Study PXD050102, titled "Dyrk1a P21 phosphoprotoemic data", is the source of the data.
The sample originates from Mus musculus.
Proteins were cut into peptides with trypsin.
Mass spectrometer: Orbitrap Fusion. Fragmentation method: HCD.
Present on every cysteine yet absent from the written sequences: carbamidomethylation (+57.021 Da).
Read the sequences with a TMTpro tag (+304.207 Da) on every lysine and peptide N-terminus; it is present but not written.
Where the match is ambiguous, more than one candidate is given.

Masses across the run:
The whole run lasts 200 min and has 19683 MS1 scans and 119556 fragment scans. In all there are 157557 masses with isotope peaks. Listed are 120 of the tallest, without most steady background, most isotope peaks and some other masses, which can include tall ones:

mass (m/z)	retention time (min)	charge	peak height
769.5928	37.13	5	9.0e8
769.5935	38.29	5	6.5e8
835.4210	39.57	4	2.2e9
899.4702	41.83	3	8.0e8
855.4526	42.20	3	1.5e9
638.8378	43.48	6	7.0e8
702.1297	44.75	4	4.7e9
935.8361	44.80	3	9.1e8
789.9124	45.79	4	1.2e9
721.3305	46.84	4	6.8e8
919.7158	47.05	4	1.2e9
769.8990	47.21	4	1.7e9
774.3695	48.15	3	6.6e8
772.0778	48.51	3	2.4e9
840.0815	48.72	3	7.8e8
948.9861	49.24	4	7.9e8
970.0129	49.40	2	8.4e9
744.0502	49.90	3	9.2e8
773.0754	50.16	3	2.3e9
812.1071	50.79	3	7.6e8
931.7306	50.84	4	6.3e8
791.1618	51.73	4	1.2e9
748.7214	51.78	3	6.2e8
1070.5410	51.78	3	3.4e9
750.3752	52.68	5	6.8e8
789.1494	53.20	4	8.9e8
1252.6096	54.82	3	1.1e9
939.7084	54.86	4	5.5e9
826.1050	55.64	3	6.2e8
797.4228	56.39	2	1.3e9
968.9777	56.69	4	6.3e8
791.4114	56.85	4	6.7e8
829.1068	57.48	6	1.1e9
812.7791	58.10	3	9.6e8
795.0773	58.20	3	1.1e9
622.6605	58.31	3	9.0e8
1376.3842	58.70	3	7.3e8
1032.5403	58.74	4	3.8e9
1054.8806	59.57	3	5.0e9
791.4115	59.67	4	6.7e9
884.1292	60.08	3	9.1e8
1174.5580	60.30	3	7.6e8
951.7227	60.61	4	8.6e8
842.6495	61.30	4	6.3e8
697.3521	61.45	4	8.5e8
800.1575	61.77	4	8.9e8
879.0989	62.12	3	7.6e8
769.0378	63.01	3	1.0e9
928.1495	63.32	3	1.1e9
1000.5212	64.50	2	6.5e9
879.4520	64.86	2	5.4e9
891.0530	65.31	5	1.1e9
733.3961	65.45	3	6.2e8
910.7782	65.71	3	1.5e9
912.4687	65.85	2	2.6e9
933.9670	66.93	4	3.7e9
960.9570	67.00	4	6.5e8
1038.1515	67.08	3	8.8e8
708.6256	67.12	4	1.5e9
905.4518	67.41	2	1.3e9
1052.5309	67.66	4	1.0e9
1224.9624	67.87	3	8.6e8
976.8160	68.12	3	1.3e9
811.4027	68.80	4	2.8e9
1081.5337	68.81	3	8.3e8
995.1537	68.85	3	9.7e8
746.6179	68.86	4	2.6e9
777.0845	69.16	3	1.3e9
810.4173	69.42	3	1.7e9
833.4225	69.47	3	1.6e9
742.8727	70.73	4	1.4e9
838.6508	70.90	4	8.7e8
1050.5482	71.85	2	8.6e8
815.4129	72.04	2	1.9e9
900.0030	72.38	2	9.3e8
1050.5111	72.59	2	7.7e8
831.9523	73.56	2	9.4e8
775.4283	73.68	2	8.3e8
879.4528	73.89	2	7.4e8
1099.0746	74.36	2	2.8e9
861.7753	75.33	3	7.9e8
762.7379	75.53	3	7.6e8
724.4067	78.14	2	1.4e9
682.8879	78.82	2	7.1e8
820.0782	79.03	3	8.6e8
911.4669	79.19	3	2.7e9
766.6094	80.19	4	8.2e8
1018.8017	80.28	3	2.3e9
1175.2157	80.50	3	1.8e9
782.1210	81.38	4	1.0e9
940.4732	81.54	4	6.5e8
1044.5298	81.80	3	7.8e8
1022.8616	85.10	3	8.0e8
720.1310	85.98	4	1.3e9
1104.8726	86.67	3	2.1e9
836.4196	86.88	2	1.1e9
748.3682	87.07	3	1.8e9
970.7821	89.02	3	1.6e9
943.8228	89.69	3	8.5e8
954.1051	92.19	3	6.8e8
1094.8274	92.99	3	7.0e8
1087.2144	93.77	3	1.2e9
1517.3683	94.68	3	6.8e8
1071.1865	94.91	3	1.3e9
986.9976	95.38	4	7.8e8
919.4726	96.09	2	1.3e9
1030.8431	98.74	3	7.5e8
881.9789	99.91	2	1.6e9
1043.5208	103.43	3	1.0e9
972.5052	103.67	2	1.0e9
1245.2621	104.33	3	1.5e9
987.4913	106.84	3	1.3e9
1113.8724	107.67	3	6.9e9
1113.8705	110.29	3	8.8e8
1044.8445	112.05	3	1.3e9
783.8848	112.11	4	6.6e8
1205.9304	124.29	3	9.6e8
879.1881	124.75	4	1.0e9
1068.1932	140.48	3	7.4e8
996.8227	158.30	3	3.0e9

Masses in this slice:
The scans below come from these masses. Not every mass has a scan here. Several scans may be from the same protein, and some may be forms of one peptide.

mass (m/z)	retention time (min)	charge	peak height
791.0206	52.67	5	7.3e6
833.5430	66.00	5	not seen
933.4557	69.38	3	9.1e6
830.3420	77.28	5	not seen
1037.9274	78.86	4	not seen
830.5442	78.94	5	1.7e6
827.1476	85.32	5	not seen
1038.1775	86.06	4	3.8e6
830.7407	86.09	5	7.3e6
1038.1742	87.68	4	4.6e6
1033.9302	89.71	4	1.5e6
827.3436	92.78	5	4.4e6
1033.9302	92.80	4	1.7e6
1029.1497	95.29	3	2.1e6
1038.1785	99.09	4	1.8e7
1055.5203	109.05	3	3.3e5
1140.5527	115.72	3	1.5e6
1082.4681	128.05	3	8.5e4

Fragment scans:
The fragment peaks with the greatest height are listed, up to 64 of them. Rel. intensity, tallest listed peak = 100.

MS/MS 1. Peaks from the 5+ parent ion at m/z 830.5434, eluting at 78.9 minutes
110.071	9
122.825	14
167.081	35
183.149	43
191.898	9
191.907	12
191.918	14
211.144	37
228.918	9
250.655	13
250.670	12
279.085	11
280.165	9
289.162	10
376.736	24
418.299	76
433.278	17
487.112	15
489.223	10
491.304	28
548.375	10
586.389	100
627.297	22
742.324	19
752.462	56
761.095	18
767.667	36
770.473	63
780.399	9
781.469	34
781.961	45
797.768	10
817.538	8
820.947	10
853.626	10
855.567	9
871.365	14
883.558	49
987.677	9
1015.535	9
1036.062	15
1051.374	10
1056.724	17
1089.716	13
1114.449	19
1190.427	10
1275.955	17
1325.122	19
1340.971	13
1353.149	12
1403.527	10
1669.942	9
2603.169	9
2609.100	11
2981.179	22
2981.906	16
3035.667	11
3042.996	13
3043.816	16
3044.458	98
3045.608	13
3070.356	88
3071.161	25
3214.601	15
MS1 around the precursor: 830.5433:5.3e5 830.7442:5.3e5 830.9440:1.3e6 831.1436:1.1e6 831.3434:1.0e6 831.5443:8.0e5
Top hit: LPAPSLPLM(+15.99)MEGNGN(+0.98)GHEHCS(+79.97)DCENEEDNSHNR
Reliability: 0.70
Other contenders: LPAPSLPLM(+15.99)MEGN(+0.98)GNGHEHCS(+79.97)DCENEEDNSHNR (prob. 0.15)
Interpreted peaks for the first candidate: 289.162 y2; 627.297 y5; 742.324 y6; 871.365 y7; 1114.449 y9; 1403.527 y11; 418.299 b1; 586.389 b3; 770.473 b5; 883.558 b6; 1190.427 y20-H3PO4^2+; 1275.955 y22-H3PO4^2+; 752.462 b5-H2O; 855.567 a6; 489.223 int(PLM(+15.99)M); 110.071 immonium H

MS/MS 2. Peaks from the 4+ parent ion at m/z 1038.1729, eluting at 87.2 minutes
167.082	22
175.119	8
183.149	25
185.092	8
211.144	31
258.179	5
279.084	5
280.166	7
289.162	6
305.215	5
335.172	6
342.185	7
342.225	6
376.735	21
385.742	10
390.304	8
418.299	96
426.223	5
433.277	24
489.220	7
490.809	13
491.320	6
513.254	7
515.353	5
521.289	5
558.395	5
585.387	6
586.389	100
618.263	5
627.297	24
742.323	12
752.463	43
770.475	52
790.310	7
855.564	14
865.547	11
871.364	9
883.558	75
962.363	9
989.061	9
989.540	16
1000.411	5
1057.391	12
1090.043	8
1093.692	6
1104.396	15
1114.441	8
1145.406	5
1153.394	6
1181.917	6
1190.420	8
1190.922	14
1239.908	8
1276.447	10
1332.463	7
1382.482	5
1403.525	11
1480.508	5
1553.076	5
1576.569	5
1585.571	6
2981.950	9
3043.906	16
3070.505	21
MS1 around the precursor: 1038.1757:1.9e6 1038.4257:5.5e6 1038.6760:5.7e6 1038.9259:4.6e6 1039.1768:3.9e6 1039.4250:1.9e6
Top hit: LPAPSLPLMM(+15.99)EGNGN(+0.98)GHEHCS(+79.97)DCENEEDNSHNR selected as M+1
Reliability: 0.80
Other contenders: LPAPSLPLMM(+15.99)EGN(+0.98)GNGHEHCS(+79.97)DCENEEDNSHNR selected as M+1 (prob. 0.05)
Interpreted peaks for the first candidate: 175.119 y1; 289.162 y2; 426.223 y3; 513.254 y4; 627.297 y5; 742.323 y6; 871.364 y7; 1000.411 y8; 1403.525 y11; 1153.394 y18^2+; 418.299 b1; 515.353 b2; 586.389 b3; 770.475 b5; 883.558 b6; 1093.692 b8; 1104.396 y18-H3PO4^2+; 1190.420 y20-H3PO4^2+; 752.463 b5-H2O; 865.547 b6-H2O; 390.304 a1; 558.395 a3; 855.564 a6; 167.082 int(PS-H2O); 183.149 int(LP-CO); 185.092 int(PS); 211.144 int(LP); 279.084 int(MM(+15.99)); 342.185 int(PLM); 489.220 int(PLMM(+15.99)); 618.263 int(PLMM(+15.99)E); 305.215 cleaved tag; 1190.922 y20-H3PO4^2+ isotope

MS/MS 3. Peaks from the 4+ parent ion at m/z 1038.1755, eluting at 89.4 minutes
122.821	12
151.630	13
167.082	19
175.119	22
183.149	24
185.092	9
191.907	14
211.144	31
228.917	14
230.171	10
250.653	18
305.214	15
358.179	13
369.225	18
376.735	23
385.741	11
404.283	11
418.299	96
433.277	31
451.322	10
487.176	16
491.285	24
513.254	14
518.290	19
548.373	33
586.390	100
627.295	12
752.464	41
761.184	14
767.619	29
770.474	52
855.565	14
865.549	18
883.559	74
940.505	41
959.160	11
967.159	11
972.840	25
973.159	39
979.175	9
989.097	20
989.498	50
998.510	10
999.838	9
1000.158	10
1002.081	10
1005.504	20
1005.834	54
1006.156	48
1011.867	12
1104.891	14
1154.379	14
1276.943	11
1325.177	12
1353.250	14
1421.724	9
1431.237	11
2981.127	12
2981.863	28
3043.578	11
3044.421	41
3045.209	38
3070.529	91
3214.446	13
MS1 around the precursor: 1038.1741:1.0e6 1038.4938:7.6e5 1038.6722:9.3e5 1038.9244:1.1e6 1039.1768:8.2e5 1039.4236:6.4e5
Top hit: LPAPSLPLM(+15.99)MEGNGN(+0.98)GHEHCS(+79.97)DCENEEDNSHNR selected as M+1
Reliability: 0.20
Other contenders: LPAPSLPLM(+15.99)MEGN(+0.98)GNGHEHCS(+79.97)DCENEEDNSHNR selected as M+1 (prob. 0.20); LPAPSLPLM(+15.99)MEGNGNGHEHCS(+79.97)DCEN(+0.98)EEDNSHNR selected as M+1 (prob. 0.10); LPAPSLPLM(+15.99)MEGNGNGHEHCS(+79.97)DCENEEDNSHNR selected as M+2 (prob. 0.05)
Interpreted peaks for the first candidate: 175.119 y1; 513.254 y4; 627.295 y5; 418.299 b1; 586.390 b3; 770.474 b5; 883.559 b6; 752.464 b5-H2O; 865.549 b6-H2O; 855.565 a6; 358.179 int(PLM(+15.99)); 305.214 cleaved tag

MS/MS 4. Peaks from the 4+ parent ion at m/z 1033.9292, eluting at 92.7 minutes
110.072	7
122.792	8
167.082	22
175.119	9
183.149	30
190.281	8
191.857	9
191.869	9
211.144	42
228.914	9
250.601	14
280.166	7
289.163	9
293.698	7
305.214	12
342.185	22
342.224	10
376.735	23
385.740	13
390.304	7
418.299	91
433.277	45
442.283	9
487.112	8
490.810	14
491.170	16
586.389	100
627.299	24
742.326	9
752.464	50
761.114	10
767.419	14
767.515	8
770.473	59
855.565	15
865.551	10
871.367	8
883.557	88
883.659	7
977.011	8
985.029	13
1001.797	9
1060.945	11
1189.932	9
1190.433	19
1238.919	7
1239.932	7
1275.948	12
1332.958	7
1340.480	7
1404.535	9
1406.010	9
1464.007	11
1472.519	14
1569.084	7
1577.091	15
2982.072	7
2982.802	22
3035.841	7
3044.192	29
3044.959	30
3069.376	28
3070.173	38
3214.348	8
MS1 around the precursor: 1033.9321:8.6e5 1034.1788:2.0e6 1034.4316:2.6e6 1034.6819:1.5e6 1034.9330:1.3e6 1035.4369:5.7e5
Top hit: LPAPSLPLMMEGN(+0.98)GNGHEHCS(+79.97)DCENEEDNSHNR
Reliability: 0.85
Interpreted peaks: 175.119 y1; 289.163 y2; 627.299 y5; 742.326 y6; 871.367 y7; 1238.919 y20^2+; 418.299 b1; 586.389 b3; 770.473 b5; 883.557 b6; 1189.932 y20-H3PO4^2+; 1275.948 y22-H3PO4^2+; 1340.480 y23-H3PO4^2+; 1406.010 y24-H3PO4^2+; 752.464 b5-H2O; 865.551 b6-H2O; 390.304 a1; 855.565 a6; 183.149 int(LP-CO); 211.144 int(LP); 342.185 int(PLM); 110.072 immonium H; 305.214 cleaved tag; 1190.433 y20-H3PO4^2+ isotope

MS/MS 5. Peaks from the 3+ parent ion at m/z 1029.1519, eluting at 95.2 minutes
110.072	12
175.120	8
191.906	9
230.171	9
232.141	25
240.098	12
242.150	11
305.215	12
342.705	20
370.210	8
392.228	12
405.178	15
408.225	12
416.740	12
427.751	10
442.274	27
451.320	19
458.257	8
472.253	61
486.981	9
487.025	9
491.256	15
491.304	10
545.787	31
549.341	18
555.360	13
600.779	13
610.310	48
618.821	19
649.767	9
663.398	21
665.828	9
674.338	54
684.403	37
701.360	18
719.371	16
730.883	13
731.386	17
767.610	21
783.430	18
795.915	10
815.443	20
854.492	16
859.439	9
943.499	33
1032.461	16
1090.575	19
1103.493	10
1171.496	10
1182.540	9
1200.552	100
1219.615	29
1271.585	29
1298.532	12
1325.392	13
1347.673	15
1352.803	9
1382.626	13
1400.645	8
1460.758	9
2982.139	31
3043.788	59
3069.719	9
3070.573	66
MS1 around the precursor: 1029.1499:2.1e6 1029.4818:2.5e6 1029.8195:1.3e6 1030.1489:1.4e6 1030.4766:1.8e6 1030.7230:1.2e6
Top hit: HLEMQFEQLQQAPAS(+79.97)EDSLSAEGR
Reliability: 0.50
Other contenders: HLEMQFEQLQQAPASEDS(+79.97)LSAEGR (prob. 0.35); HLEMQFEQLQQAPASEDSLS(+79.97)AEGR (prob. 0.10)
Interpreted peaks for the first candidate: 175.120 y1; 232.141 y2; 719.371 y7; 1298.532 y12; 649.767 y12^2+; 442.274 b1; 555.360 b2; 684.403 b3; 342.705 b3^2+; 815.443 b4; 408.225 b4^2+; 943.499 b5; 472.253 b5^2+; 1090.575 b6; 545.787 b6^2+; 1219.615 b7; 610.310 b7^2+; 1347.673 b8; 674.338 b8^2+; 1460.758 b9; 730.883 b9^2+; 701.360 y7-H2O; 1032.461 y10-H3PO4; 1103.493 y11-H3PO4; 1200.552 y12-H3PO4; 600.779 y12-H3PO4^2+; 1271.585 y13-H3PO4; 665.828 b8-NH3^2+; 242.150 int(QL); 370.210 int(QLQ); 405.178 int(QFE); 110.072 immonium H; 305.215 cleaved tag; 731.386 b9^2+ isotope

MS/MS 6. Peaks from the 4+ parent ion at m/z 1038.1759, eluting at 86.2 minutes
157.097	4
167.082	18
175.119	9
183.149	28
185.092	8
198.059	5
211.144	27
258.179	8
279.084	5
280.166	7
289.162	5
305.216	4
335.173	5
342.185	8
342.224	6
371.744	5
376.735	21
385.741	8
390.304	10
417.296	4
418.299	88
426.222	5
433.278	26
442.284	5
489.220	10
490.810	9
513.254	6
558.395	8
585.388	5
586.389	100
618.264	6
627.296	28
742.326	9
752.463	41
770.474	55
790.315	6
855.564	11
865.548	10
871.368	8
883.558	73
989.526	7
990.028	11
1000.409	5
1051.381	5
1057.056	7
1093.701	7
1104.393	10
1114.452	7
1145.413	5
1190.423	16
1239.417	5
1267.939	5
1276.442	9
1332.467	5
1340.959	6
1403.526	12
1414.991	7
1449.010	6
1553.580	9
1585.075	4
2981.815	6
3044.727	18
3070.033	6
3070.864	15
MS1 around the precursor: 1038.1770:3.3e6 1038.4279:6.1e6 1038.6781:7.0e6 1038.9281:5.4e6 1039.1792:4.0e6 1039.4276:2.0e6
Top hit: LPAPSLPLMM(+15.99)EGNGN(+0.98)GHEHCS(+79.97)DCENEEDNSHNR selected as M+1
Reliability: 0.85
Interpreted peaks: 175.119 y1; 289.162 y2; 426.222 y3; 513.254 y4; 627.296 y5; 742.326 y6; 871.368 y7; 1000.409 y8; 1114.452 y9; 1403.526 y11; 1239.417 y20^2+; 418.299 b1; 586.389 b3; 770.474 b5; 883.558 b6; 1093.701 b8; 1104.393 y18-H3PO4^2+; 1190.423 y20-H3PO4^2+; 752.463 b5-H2O; 865.548 b6-H2O; 390.304 a1; 558.395 a3; 855.564 a6; 157.097 int(PS-CO); 167.082 int(PS-H2O); 183.149 int(LP-CO); 185.092 int(PS); 211.144 int(LP); 279.084 int(MM(+15.99)); 342.185 int(PLM); 489.220 int(PLMM(+15.99)); 618.264 int(PLMM(+15.99)E); 305.216 cleaved tag

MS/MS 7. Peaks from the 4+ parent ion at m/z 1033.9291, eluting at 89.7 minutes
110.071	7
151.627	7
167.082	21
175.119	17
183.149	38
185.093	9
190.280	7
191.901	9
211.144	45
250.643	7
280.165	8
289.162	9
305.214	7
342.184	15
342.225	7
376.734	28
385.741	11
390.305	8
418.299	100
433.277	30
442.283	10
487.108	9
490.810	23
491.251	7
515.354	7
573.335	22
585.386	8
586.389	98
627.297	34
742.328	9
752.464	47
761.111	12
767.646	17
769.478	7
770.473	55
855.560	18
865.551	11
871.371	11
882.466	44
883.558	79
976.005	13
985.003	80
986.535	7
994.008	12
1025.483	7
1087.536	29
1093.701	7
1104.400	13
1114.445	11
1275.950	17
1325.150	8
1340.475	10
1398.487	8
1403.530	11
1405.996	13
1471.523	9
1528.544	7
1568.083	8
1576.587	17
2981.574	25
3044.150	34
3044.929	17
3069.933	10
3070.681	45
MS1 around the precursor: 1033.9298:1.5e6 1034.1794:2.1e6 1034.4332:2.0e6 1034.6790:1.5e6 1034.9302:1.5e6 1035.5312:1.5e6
The same precursor as scan 4, but 3 min earlier. A modification may sit on another residue here, which would move the fragments between the two sites. Shared peaks include scan 4's b3, b5, b6, y1, y2, y5, y6 and y7.
Top hit: LPAPSLPLMMEGNGN(+0.98)GHEHCS(+79.97)DCENEEDNSHNR
Reliability: 0.55
Other contenders: LPAPSLPLMMEGN(+0.98)GNGHEHCS(+79.97)DCENEEDNSHNR (prob. 0.35)
Interpreted peaks for the first candidate: 175.119 y1; 289.162 y2; 627.297 y5; 742.328 y6; 871.371 y7; 1114.445 y9; 1403.530 y11; 418.299 b1; 515.354 b2; 586.389 b3; 770.473 b5; 883.558 b6; 1093.701 b8; 1104.400 y18-H3PO4^2+; 1275.950 y22-H3PO4^2+; 1340.475 y23-H3PO4^2+; 1405.996 y24-H3PO4^2+; 1471.523 y25-H3PO4^2+; 1576.587 y27-H3PO4^2+; 752.464 b5-H2O; 865.551 b6-H2O; 390.305 a1; 855.560 a6; 167.082 int(PS-H2O); 183.149 int(LP-CO); 185.093 int(PS); 211.144 int(LP); 342.184 int(PLM); 110.071 immonium H; 305.214 cleaved tag

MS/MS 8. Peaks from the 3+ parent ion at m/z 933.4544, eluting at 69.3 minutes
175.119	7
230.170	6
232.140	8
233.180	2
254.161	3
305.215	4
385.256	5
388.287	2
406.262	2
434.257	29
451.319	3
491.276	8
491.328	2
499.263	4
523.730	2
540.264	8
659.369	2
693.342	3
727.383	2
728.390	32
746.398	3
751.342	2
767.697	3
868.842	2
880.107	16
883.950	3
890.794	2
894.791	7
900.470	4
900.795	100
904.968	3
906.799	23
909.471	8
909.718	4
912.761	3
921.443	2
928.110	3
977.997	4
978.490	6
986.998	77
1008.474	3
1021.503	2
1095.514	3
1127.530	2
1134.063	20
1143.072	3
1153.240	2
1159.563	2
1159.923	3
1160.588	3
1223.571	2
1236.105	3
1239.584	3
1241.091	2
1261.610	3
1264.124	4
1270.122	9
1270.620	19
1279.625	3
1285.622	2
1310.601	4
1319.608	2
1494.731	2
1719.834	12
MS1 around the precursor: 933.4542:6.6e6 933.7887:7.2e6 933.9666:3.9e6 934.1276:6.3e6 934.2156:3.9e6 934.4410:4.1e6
Top hit: EPQS(+79.97)PRPQALSQSSSSLLCEGR
Reliability: 0.99
Interpreted peaks: 175.119 y1; 232.140 y2; 921.443 y8; 1008.474 y9; 1095.514 y10; 1223.571 y11; 1310.601 y12; 1494.731 y14; 1719.834 y16; 986.998 y18^2+; 434.257 b1; 659.369 b3; 540.264 b6^2+; 977.997 y18-H2O^2+; 978.490 y18-NH3^2+; 1021.503 y19-H3PO4^2+; 1134.063 y21-H3PO4^2+; 728.390 b4-H3PO4; 491.276 b6-H3PO4^2+; 406.262 a1; 900.795 p-H3PO4^3+; 254.161 int(PR); 305.215 cleaved tag

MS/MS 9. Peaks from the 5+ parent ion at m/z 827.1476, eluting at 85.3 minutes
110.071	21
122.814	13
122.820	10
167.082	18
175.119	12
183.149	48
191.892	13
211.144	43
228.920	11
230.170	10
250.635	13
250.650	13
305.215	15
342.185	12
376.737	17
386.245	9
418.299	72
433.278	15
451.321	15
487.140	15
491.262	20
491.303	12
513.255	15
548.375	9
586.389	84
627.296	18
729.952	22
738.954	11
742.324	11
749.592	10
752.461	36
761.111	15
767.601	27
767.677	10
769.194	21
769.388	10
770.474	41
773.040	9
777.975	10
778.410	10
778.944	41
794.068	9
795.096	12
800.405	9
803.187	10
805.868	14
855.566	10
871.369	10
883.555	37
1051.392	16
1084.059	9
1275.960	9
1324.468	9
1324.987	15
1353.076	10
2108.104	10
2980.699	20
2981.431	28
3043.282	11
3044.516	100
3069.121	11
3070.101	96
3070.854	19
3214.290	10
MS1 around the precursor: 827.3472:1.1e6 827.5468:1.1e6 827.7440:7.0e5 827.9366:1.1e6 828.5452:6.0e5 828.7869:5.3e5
Against scan 4, this peptide measures about 0.99 Da lighter. The peaks in common include scan 4's b1, b3, b5, b6, y1, y5, y6 and y7.
Top hit: LPAPSLPLMMEGNGNGHEHCS(+79.97)DCENEEDNSHNR
Reliability: 0.90
Interpreted peaks: 175.119 y1; 513.255 y4; 627.296 y5; 742.324 y6; 871.369 y7; 1324.468 y22^2+; 418.299 b1; 586.389 b3; 770.474 b5; 883.555 b6; 752.461 b5-H2O; 855.566 a6; 342.185 int(PLM); 110.071 immonium H; 305.215 cleaved tag

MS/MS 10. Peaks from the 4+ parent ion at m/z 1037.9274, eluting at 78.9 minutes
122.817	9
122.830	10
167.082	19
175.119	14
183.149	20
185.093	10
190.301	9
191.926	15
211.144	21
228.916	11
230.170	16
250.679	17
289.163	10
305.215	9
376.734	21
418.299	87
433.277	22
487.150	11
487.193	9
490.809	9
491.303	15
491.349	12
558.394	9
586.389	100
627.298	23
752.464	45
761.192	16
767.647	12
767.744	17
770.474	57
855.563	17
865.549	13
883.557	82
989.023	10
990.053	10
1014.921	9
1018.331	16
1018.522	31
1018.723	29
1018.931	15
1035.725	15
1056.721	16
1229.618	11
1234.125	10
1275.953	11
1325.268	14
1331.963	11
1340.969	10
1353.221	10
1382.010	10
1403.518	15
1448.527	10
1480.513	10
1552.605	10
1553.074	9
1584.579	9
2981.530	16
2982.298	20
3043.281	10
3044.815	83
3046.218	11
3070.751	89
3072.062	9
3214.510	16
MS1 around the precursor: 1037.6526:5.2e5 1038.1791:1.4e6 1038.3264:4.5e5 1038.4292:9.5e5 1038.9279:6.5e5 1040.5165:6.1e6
Top hit: LPAPSLPLM(+15.99)MEGNGN(+0.98)GHEHCS(+79.97)DCENEEDNSHNR
Reliability: 0.45
Other contenders: LPAPSLPLM(+15.99)MEGN(+0.98)GNGHEHCS(+79.97)DCENEEDNSHNR (prob. 0.40)
Interpreted peaks for the first candidate: 175.119 y1; 289.163 y2; 627.298 y5; 1403.518 y11; 418.299 b1; 586.389 b3; 770.474 b5; 883.557 b6; 1275.953 y22-H3PO4^2+; 1584.579 y27-H3PO4^2+; 752.464 b5-H2O; 865.549 b6-H2O; 558.394 a3; 855.563 a6; 305.215 cleaved tag

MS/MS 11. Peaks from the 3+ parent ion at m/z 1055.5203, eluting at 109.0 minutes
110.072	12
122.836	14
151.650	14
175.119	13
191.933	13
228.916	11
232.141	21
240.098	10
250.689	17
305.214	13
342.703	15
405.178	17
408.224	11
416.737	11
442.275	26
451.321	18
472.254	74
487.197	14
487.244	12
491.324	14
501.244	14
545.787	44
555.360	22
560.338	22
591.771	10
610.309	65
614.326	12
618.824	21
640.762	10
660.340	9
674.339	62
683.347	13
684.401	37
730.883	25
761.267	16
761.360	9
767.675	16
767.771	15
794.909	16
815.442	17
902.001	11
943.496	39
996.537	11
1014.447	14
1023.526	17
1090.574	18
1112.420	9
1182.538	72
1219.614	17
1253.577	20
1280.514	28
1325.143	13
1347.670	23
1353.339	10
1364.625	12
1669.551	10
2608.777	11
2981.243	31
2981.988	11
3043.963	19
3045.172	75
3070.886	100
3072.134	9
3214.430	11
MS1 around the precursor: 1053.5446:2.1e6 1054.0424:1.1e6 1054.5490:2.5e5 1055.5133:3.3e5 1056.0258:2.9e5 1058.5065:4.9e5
Top hit: HLEMQFEQLQQAPASEDSLSAEGRR selected as M+3
Reliability: 0.65
Other contenders: HLEMQFEQLQQ(+0.98)APASEDSLSAEGRR selected as M+2 (prob. 0.25)
Interpreted peaks for the first candidate: 175.119 y1; 442.275 b1; 555.360 b2; 684.401 b3; 342.703 b3^2+; 815.442 b4; 408.224 b4^2+; 943.496 b5; 472.254 b5^2+; 1090.574 b6; 545.787 b6^2+; 1219.614 b7; 610.309 b7^2+; 1347.670 b8; 674.339 b8^2+; 730.883 b9^2+; 794.909 b10^2+; 487.244 y9-NH3^2+; 405.178 int(QFE); 110.072 immonium H; 305.214 cleaved tag

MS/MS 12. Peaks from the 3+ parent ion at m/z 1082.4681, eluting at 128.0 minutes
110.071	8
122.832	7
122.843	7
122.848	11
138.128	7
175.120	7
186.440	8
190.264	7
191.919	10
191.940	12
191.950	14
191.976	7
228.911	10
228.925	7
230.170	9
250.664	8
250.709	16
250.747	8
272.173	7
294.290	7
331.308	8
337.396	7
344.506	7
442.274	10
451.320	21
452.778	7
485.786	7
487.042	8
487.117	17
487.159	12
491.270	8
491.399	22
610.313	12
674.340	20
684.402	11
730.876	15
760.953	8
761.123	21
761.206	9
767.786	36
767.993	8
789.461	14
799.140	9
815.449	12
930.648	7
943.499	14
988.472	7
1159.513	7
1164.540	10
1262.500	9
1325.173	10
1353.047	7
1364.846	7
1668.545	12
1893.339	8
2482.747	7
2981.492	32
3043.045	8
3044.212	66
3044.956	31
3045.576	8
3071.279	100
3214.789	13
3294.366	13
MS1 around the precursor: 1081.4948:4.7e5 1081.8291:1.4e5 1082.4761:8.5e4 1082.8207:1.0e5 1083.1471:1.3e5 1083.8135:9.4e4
Top hit: HLEMQFEQLQQAPAS(+79.97)EDS(+79.97)LS(+79.97)AEGR
Reliability: 0.45
Interpreted peaks: 175.120 y1; 442.274 b1; 684.402 b3; 815.449 b4; 943.499 b5; 610.313 b7^2+; 674.340 b8^2+; 730.876 b9^2+; 3071.279 b23; 110.071 immonium H

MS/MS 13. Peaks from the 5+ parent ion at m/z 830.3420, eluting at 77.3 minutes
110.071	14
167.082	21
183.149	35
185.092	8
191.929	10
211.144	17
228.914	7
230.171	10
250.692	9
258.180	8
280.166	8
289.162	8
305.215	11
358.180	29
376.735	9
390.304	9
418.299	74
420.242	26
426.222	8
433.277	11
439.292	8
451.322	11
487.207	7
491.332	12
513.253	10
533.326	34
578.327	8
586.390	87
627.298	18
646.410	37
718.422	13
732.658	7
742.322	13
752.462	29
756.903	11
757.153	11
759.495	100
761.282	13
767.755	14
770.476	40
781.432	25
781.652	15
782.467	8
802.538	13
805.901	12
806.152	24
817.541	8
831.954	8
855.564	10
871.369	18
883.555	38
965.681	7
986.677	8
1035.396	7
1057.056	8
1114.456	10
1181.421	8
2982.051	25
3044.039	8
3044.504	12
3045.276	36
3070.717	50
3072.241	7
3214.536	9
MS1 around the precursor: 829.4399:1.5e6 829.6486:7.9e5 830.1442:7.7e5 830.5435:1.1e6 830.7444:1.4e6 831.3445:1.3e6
Top hit: LPAPSLPLM(+15.99)MEGNGNGHEHCS(+79.97)DCENEEDNSHNR
Reliability: 0.45
Other contenders: LPAPSLPLMM(+15.99)EGNGNGHEHCS(+79.97)DCENEEDNSHNR (prob. 0.40)
Interpreted peaks for the first candidate: 289.162 y2; 426.222 y3; 513.253 y4; 627.298 y5; 742.322 y6; 871.369 y7; 1114.456 y9; 418.299 b1; 586.390 b3; 770.476 b5; 883.555 b6; 752.462 b5-H2O; 390.304 a1; 855.564 a6; 358.180 int(PLM(+15.99)); 110.071 immonium H; 305.215 cleaved tag

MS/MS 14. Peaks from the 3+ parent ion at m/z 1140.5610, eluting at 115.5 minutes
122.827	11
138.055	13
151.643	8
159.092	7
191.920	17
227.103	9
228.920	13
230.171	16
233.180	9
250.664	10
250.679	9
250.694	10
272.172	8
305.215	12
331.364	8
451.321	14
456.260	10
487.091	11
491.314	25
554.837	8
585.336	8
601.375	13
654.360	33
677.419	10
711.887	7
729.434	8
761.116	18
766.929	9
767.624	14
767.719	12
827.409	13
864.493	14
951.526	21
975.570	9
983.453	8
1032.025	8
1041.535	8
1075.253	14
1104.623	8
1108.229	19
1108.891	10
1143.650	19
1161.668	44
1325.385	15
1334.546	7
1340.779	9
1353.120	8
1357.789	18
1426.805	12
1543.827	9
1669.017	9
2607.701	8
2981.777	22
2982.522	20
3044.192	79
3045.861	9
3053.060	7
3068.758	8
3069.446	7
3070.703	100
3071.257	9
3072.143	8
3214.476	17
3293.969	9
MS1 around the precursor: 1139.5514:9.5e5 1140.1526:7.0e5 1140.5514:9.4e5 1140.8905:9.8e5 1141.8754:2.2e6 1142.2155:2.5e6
Top hit: RAS(+79.97)GAPEAEGPLSCQS(+79.97)PVPISPLPTPSPR
Reliability: 0.85
Interpreted peaks: 272.172 y2; 456.260 y4; 654.360 y6; 864.493 y8; 951.526 y9; 1161.668 y11; 1357.789 y13; 827.409 b5; 1143.650 y11-H2O; 1340.779 y13-NH3; 1426.805 y14-H3PO4; 601.375 b3-H3PO4; 729.434 b5-H3PO4; 711.887 b12-H3PO4^2+; 305.215 cleaved tag

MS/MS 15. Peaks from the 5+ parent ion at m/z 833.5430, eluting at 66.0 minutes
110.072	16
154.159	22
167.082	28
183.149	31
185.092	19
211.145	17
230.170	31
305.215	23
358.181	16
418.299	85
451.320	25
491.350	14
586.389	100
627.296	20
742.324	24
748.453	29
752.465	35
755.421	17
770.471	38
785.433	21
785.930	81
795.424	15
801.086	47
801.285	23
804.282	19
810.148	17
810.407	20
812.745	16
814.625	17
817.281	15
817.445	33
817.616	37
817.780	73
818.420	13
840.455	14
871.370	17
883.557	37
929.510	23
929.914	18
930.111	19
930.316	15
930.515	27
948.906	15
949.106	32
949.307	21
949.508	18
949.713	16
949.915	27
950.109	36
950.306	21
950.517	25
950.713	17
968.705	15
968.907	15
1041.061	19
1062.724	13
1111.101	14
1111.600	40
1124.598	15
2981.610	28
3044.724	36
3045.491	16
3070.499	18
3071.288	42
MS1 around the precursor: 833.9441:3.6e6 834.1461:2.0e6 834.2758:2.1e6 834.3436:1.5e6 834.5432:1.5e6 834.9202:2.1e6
Compared with scan 9, this peptide measures about 31.98 Da heavier. Recurring here: that scan's b1, b3, b5, b6, y5, y6 and y7.
Top hit: LPAPSLPLM(+15.99)M(+15.99)EGNGNGHEHCS(+79.97)DCENEEDNSHNR
Reliability: 0.60
Interpreted peaks: 627.296 y5; 742.324 y6; 871.370 y7; 418.299 b1; 586.389 b3; 770.471 b5; 883.557 b6; 752.465 b5-H2O; 358.181 int(PLM(+15.99)); 110.072 immonium H; 305.215 cleaved tag

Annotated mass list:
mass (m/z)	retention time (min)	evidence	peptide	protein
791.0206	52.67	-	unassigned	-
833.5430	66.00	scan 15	LPAPSLPLM(+15.99)M(+15.99)EGNGNGHEHCS(+79.97)DCENEEDNSHNR (uncertain)	Nmt1, if the peptide is right
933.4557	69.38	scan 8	EPQS(+79.97)PRPQALSQSSSSLLCEGR	Gprin2
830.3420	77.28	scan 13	LPAPSLPLM(+15.99)MEGNGNGHEHCS(+79.97)DCENEEDNSHNR (site uncertain)	Nmt1
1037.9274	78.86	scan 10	LPAPSLPLM(+15.99)MEGNGN(+0.98)GHEHCS(+79.97)DCENEEDNSHNR (uncertain)	Nmt1
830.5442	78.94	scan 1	LPAPSLPLM(+15.99)MEGNGN(+0.98)GHEHCS(+79.97)DCENEEDNSHNR (uncertain)	Nmt1
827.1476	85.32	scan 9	LPAPSLPLMMEGNGNGHEHCS(+79.97)DCENEEDNSHNR	Nmt1
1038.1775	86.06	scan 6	LPAPSLPLMM(+15.99)EGNGN(+0.98)GHEHCS(+79.97)DCENEEDNSHNR selected as M+1	Nmt1
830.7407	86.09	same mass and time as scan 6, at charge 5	LPAPSLPLMM(+15.99)EGNGN(+0.98)GHEHCS(+79.97)DCENEEDNSHNR selected as M+1	Nmt1
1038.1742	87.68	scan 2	LPAPSLPLMM(+15.99)EGNGN(+0.98)GHEHCS(+79.97)DCENEEDNSHNR selected as M+1 (uncertain)	Nmt1
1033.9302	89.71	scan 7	LPAPSLPLMMEGNGN(+0.98)GHEHCS(+79.97)DCENEEDNSHNR (uncertain)	Nmt1
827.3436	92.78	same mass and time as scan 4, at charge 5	LPAPSLPLMMEGN(+0.98)GNGHEHCS(+79.97)DCENEEDNSHNR	Nmt1
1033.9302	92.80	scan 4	LPAPSLPLMMEGN(+0.98)GNGHEHCS(+79.97)DCENEEDNSHNR	Nmt1
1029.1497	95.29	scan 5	HLEMQFEQLQQAPAS(+79.97)EDSLSAEGR (site uncertain)	Gprin2
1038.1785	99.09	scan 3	LPAPSLPLM(+15.99)MEGNGN(+0.98)GHEHCS(+79.97)DCENEEDNSHNR selected as M+1 (only a guess)	Nmt1, if the peptide is right
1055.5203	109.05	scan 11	HLEMQFEQLQQAPASEDSLSAEGRR selected as M+3 (uncertain)	Gprin2
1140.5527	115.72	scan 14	RAS(+79.97)GAPEAEGPLSCQS(+79.97)PVPISPLPTPSPR	Camk2b
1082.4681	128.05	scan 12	HLEMQFEQLQQAPAS(+79.97)EDS(+79.97)LS(+79.97)AEGR (only a guess)	Gprin2, if the peptide is right

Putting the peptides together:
- Scans 5, 8 and 11: 3 peptides of G protein regulated inducer of neurite outgrowth 2 (Gprin2, A0A2I3BRN2). These scans cover residues 12-33 and 407-431 of its 455 residues. Scan 12 may belong here too.